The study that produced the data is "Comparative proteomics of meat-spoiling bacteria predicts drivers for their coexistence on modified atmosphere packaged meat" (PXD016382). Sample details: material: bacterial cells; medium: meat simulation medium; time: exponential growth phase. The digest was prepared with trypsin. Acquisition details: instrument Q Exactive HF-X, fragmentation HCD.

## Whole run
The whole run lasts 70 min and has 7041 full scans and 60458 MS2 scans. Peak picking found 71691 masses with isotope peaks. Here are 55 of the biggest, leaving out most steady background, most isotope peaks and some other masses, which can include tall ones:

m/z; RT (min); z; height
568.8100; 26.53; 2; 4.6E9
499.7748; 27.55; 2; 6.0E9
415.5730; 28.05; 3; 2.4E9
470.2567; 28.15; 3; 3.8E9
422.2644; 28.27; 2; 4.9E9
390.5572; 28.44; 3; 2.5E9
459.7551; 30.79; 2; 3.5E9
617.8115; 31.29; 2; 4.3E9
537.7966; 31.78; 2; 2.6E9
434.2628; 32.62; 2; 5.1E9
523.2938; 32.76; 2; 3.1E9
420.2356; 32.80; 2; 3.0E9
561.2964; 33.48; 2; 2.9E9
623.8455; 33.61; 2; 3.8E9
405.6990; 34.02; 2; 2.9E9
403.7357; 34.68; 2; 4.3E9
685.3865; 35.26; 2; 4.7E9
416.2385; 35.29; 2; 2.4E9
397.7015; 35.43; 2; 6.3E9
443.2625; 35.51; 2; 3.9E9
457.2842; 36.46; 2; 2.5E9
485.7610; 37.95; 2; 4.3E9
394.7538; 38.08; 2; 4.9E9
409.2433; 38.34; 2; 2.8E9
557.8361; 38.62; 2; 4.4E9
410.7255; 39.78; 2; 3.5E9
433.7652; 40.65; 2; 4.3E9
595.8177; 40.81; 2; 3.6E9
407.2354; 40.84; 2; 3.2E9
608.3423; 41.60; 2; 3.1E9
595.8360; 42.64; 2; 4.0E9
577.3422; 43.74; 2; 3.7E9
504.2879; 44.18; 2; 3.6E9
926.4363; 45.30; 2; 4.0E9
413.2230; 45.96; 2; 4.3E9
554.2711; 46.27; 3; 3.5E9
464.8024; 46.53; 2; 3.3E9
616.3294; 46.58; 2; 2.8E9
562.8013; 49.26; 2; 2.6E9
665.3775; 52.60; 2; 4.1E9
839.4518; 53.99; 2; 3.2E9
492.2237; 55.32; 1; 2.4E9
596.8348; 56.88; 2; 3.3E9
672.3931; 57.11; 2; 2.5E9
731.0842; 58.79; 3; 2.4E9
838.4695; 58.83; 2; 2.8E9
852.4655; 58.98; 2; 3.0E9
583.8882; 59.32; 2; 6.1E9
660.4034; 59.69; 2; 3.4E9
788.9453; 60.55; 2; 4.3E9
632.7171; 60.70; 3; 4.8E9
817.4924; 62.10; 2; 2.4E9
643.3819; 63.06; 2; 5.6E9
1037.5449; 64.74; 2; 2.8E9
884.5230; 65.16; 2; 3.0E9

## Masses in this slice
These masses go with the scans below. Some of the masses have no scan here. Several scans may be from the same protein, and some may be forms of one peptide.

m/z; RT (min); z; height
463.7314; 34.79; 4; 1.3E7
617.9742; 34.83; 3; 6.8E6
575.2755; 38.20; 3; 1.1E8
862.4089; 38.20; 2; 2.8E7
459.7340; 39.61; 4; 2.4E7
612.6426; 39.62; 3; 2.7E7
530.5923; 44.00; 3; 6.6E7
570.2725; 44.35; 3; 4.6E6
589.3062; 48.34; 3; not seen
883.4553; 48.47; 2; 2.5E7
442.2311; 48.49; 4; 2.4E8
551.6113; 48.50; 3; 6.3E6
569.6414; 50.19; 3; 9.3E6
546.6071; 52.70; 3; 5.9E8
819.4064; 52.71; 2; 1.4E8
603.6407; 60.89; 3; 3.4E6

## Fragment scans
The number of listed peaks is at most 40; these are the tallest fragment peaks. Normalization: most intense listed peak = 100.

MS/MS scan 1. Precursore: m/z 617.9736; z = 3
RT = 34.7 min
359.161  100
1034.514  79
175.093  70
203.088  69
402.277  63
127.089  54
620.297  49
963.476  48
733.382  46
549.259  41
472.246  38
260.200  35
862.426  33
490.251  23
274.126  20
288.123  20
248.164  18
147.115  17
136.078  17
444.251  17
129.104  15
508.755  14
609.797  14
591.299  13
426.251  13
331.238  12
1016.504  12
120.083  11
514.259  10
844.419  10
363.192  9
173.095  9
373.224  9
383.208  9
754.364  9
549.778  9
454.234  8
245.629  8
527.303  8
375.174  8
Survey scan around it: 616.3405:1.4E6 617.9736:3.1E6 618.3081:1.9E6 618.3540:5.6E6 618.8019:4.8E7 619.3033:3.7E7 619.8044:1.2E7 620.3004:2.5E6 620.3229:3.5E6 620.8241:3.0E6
Labelled peaks: y4 = 490.251; y4^2 = 245.629; y5 = 591.299; y6 = 754.364; b7^2 = 383.208; b9^2 = 514.259; b10^2 = 549.778; y4-CH4SO = 426.251; y5-CH4SO = 527.303; F immonium = 120.083; Y immonium = 136.078
Top candidate: KTHNQGVFDAYTPAM(ox)R
Confidence: highly likely
Not ruled out: n/a
Likely co-fragmented peptide: AMATELAGEDTK, 2+, precursor 618.80. Ions: y1 = 147.115; b2 = 203.088; y2 = 248.164; b3 = 274.126; y3 = 363.192; b4 = 375.174; y5 = 549.259; y6 = 620.297; y7 = 733.382; y8 = 862.426; y9 = 963.476; y10 = 1034.514

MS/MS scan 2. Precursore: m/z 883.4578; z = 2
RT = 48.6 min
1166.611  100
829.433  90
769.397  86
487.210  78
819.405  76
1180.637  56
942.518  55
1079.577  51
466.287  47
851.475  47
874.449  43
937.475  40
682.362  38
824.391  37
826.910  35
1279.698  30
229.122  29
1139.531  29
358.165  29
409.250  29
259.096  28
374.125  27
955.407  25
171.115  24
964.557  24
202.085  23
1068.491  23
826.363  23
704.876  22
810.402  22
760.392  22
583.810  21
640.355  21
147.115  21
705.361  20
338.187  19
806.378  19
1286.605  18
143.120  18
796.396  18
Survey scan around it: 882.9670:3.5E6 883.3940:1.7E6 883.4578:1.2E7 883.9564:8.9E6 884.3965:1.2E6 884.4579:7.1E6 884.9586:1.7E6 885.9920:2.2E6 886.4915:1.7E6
Labelled peaks: y1 = 147.115; y3 = 466.287; y5 = 682.362; y6 = 829.433; y7 = 942.518; y8 = 1079.577; y9 = 1166.611; y9^2 = 583.810; y10 = 1279.698; y10^2 = 640.355; y11^2 = 704.876; y12^2 = 769.397; y13^2 = 826.910; b2 = 229.122; b3 = 358.165; b4 = 487.210; b7 = 824.391; b8 = 937.475; b13^2 = 810.402; y12-H2O^2 = 760.392; b7-H2O = 806.378; a7 = 796.396; prec-H2O^2 = 874.449; EE internal = 259.096; ISH internal = 338.187; DEE internal = 374.125
Top candidate: IDEEISHIFSEYRK
Confidence: almost certain
Not ruled out: n/a

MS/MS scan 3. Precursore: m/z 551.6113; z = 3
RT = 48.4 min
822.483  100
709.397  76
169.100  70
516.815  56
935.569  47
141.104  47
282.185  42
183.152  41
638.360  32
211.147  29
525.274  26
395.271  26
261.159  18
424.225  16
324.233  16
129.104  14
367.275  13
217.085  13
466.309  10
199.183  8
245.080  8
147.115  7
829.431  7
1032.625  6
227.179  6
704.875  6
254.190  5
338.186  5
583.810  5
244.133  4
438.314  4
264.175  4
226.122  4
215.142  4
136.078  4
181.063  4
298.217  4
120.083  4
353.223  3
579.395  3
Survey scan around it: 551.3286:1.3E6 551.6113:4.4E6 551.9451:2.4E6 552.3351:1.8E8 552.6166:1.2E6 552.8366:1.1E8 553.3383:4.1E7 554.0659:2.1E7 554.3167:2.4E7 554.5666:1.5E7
Labelled peaks: y1 = 147.115; y6 = 829.431; y9^2 = 583.810; y11^2 = 704.875; b2 = 245.080; y1-H2O = 129.104; a2 = 217.085; F immonium = 120.083; Y immonium = 136.078
Top candidate: DEEISHIFSEYRK
Confidence: about even
Not ruled out: n/a

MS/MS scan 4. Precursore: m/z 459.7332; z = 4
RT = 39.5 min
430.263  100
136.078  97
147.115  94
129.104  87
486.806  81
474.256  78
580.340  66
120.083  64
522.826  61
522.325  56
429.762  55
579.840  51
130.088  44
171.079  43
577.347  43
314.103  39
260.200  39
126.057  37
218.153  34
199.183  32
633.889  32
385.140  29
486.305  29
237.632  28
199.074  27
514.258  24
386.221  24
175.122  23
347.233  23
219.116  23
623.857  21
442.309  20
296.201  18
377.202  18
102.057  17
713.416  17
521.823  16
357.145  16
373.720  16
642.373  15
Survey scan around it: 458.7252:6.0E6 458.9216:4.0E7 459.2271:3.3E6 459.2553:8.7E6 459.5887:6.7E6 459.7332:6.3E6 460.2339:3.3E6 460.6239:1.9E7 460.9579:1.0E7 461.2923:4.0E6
Against scan 1, this peptide measures about 16.00 Da lighter. Recurring here: scan 1's b9^2. Moved by the same mass, divided by the ion's charge: scan 1's y4 to 474.256, y4^2 to 237.632.
Labelled peaks: y1 = 175.122; y3 = 377.202; y4 = 474.256; y4^2 = 237.632; b9^2 = 514.258; F immonium = 120.083; Y immonium = 136.078
Top candidate: KTHNQGVFDAYTPAMR
Confidence: highly likely
Not ruled out: n/a

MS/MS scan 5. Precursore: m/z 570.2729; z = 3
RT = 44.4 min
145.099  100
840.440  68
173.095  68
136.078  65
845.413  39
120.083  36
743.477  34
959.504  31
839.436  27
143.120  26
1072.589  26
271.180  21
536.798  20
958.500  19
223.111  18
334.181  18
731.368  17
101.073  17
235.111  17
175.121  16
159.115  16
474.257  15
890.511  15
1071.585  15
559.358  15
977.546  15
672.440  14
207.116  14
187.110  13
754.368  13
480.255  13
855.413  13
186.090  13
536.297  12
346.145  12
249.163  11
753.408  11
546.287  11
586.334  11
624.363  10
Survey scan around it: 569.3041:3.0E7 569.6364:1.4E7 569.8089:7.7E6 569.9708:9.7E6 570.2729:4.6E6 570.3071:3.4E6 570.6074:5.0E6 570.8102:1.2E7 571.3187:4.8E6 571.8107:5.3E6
Labelled peaks: none made
Top candidate: unassigned

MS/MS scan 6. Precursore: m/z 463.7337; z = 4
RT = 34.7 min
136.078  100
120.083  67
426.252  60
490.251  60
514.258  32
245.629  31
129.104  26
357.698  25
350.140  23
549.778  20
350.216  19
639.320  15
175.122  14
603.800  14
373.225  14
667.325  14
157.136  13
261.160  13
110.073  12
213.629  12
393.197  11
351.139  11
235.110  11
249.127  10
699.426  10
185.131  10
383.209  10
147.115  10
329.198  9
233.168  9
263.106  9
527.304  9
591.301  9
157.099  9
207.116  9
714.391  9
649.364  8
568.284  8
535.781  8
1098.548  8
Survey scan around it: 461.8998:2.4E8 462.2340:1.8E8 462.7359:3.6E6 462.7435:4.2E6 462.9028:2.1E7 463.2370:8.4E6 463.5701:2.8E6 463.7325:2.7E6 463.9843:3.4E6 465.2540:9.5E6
The same neutral mass as scan 1, at another charge and at about the same time. The peaks in common include scan 1's b7^2, b9^2, b10^2, y4, y4^2 and y5.
Labelled peaks: y1 = 175.122; y3 = 393.197; y4 = 490.251; y4^2 = 245.629; y5 = 591.301; b7^2 = 383.209; b9^2 = 514.258; b10 = 1098.548; b10^2 = 549.778; y3-CH4SO = 329.198; y4-CH4SO = 426.252; y4-CH4SO^2 = 213.629; y5-CH4SO = 527.304; GV-CO internal = 129.104; GV internal = 157.099; AY-CO internal = 207.116; AY internal = 235.110; FD internal = 263.106; DAY internal = 350.140; H immonium = 110.073; F immonium = 120.083; Y immonium = 136.078
Top candidate: KTHNQGVFDAYTPAM(ox)R
Confidence: highly likely
Not ruled out: n/a

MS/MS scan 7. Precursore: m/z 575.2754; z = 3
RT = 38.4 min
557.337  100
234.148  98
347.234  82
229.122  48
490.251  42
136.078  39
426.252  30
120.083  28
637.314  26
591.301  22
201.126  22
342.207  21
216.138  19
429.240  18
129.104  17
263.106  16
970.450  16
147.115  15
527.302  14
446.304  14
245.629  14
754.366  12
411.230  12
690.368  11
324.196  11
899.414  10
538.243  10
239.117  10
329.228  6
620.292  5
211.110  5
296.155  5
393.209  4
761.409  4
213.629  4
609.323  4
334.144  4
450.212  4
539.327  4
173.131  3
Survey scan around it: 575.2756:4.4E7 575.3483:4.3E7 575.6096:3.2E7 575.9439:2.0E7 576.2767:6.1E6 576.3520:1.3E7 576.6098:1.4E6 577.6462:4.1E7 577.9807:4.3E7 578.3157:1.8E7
Against scan 1, this peptide measures about 128.09 Da lighter. Shared peaks include scan 1's y4, y4^2, y5 and y6. Shifted by that mass, divided by the ion's charge: that scan's b9^2 to 450.212 (b8^2 here).
Labelled peaks: y4 = 490.251; y4^2 = 245.629; y5 = 591.301; y5^2 = 296.155; y6 = 754.366; b2 = 239.117; b5 = 538.243; b6 = 637.314; b8 = 899.414; b8^2 = 450.212; b9 = 970.450; y4-CH4SO = 426.252; y4-CH4SO^2 = 213.629; y5-CH4SO = 527.302; y6-CH4SO = 690.368; y7-CH4SO = 761.409; b6-NH3 = 620.292; a6 = 609.323; FDA internal = 334.144; F immonium = 120.083; Y immonium = 136.078
Top candidate: THNQGVFDAYTPAM(ox)R
Confidence: almost certain
Not ruled out: n/a

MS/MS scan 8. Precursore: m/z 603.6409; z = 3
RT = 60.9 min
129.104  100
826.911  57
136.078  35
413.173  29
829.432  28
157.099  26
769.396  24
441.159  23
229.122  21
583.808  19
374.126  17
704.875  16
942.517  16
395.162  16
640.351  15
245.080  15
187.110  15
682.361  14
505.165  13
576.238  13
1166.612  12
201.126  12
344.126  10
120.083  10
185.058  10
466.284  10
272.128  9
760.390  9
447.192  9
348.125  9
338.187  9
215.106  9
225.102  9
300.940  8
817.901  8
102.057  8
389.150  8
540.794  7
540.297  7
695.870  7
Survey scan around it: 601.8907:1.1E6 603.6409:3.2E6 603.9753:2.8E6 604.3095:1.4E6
Relative to scan 2, this peptide measures about 43.00 Da heavier. Shared peaks include scan 2's y6, y7, y9, y9^2, y10^2, y11^2, y12^2 and y13^2. Shifted by that mass: that scan's b2 to 272.128.
Labelled peaks: y3 = 466.284; y5 = 682.361; y6 = 829.432; y7 = 942.517; y8^2 = 540.297; y9 = 1166.612; y9^2 = 583.808; y10^2 = 640.351; y11^2 = 704.875; y12^2 = 769.396; y13^2 = 826.911; b1 = 157.099; b2 = 272.128; y11-H2O^2 = 695.870; y12-H2O^2 = 760.390; y13-H2O^2 = 817.901; a1 = 129.104; IS internal = 201.126; SH internal = 225.102; DE internal = 245.080; ISH internal = 338.187; DEE internal = 374.126; E immonium = 102.057; F immonium = 120.083; Y immonium = 136.078; y8^2 iso1 = 540.794
Top candidate: (carb)-IDEEISHIFSEYRK
Confidence: highly likely
Not ruled out: n/a

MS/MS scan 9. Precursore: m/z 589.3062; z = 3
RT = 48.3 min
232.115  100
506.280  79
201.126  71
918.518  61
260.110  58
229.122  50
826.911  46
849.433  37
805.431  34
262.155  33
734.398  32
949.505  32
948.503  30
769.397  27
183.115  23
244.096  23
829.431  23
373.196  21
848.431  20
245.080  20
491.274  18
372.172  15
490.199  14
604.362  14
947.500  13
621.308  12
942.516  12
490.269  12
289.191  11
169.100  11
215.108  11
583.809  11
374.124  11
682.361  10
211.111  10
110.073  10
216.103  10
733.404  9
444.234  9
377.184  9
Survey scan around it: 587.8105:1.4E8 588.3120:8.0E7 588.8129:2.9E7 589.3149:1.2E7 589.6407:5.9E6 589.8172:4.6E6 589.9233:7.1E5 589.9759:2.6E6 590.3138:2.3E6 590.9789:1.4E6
The same neutral mass as scan 2, at another charge and at about the same time. Shared peaks include that scan's b2, y5, y6, y7, y9^2, y12^2 and y13^2.
Labelled peaks: y5 = 682.361; y6 = 829.431; y7 = 942.516; y9^2 = 583.809; y12^2 = 769.397; y13^2 = 826.911; b2 = 229.122; b2-H2O = 211.111; a2 = 201.126; DEE internal = 374.124; H immonium = 110.073
Top candidate: IDEEISHIFSEYRK
Confidence: highly likely
Not ruled out: n/a

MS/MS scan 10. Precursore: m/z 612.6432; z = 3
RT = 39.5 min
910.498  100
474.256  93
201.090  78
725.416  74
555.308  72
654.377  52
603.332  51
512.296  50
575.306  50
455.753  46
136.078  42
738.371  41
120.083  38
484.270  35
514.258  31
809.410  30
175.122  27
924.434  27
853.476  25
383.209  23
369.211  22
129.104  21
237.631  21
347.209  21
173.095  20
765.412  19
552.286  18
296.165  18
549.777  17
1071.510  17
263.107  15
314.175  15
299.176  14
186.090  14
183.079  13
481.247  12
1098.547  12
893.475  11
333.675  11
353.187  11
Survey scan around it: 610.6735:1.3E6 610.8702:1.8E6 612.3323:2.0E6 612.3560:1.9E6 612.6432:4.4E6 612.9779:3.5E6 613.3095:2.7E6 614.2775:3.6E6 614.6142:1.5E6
The same neutral mass as scan 4, in a different charge state and at about the same time. The peaks in common include scan 4's b9^2, y1, y4 and y4^2.
Labelled peaks: y1 = 175.122; y4 = 474.256; y4^2 = 237.631; y5 = 575.306; y6 = 738.371; y7 = 809.410; y8 = 924.434; y9 = 1071.510; b6^2 = 333.675; b7 = 765.412; b7^2 = 383.209; b9^2 = 514.258; b10 = 1098.547; b10^2 = 549.777; F immonium = 120.083; Y immonium = 136.078
Top candidate: KTHNQGVFDAYTPAMR
Confidence: almost certain
Not ruled out: n/a

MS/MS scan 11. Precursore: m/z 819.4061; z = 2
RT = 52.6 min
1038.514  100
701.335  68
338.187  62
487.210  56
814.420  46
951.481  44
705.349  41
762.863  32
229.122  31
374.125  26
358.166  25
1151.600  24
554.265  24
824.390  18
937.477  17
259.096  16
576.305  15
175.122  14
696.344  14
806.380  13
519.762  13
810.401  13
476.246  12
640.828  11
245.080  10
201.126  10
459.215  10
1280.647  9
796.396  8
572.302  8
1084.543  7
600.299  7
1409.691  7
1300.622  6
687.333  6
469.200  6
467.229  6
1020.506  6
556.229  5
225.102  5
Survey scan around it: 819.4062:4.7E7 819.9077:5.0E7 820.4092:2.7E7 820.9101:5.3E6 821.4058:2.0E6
Relative to scan 9, the neutral mass is about 128.10 Da lighter. Recurring here: scan 9's b2. Moved by the same mass, divided by the ion's charge: that scan's y5 to 554.265 (y4 here), y6 to 701.335 (y5 here), y7 to 814.420 (y6 here), y9^2 to 519.762 (y8^2 here), y12^2 to 705.349 (y11^2 here).
Labelled peaks: y1 = 175.122; y2 = 338.187; y3 = 467.229; y4 = 554.265; y5 = 701.335; y6 = 814.420; y7 = 951.481; y7^2 = 476.246; y8 = 1038.514; y8^2 = 519.762; y9 = 1151.600; y9^2 = 576.305; y10 = 1280.647; y10^2 = 640.828; y11 = 1409.691; y11^2 = 705.349; y12^2 = 762.863; b2 = 229.122; b3 = 358.166; b4 = 487.210; b5 = 600.299; b6 = 687.333; b7 = 824.390; b8 = 937.477; b9 = 1084.543; b11 = 1300.622; y8-H2O = 1020.506; y11-H2O^2 = 696.344; b4-H2O = 469.200; b7-H2O = 806.380; a2 = 201.126; a4 = 459.215; a5 = 572.302; a7 = 796.396; prec-H2O^2 = 810.401; SH internal = 225.102; DE internal = 245.080; EE internal = 259.096; DEE internal = 374.125
Top candidate: IDEEISHIFSEYR
Confidence: almost certain
Not ruled out: n/a

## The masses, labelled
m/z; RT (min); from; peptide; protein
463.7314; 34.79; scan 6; KTHNQGVFDAYTPAM(ox)R; Formate acetyltransferase (A0A291KJ35)
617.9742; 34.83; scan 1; KTHNQGVFDAYTPAM(ox)R; Formate acetyltransferase (A0A291KJ35)
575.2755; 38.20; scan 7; THNQGVFDAYTPAM(ox)R; Formate acetyltransferase (A0A291KJ35)
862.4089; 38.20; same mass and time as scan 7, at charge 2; THNQGVFDAYTPAM(ox)R; Formate acetyltransferase (A0A291KJ35)
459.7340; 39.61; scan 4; KTHNQGVFDAYTPAMR; Formate acetyltransferase (A0A291KJ35)
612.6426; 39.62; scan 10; KTHNQGVFDAYTPAMR; Formate acetyltransferase (A0A291KJ35)
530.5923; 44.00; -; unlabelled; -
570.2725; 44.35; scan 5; unlabelled; -
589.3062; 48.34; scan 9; IDEEISHIFSEYRK; Formate acetyltransferase (A0A291KJ35)
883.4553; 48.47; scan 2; IDEEISHIFSEYRK; Formate acetyltransferase (A0A291KJ35)
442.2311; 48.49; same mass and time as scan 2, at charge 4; IDEEISHIFSEYRK; Formate acetyltransferase (A0A291KJ35)
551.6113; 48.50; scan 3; DEEISHIFSEYRK (only a guess); Formate acetyltransferase (A0A291KJ35), if the peptide is right
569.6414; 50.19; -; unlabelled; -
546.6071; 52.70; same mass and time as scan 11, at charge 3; IDEEISHIFSEYR; Formate acetyltransferase (A0A291KJ35)
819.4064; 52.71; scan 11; IDEEISHIFSEYR; Formate acetyltransferase (A0A291KJ35)
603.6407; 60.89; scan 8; (carb)-IDEEISHIFSEYRK; Formate acetyltransferase (A0A291KJ35)

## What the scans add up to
- Scans 1, 2, 4, 6, 7, 8, 9, 10 and 11: 4 peptides of Formate acetyltransferase (CNY62_04630, A0A291KJ35). These scans cover residues 130-158 of its 750 residues. Scan 3 may belong here too.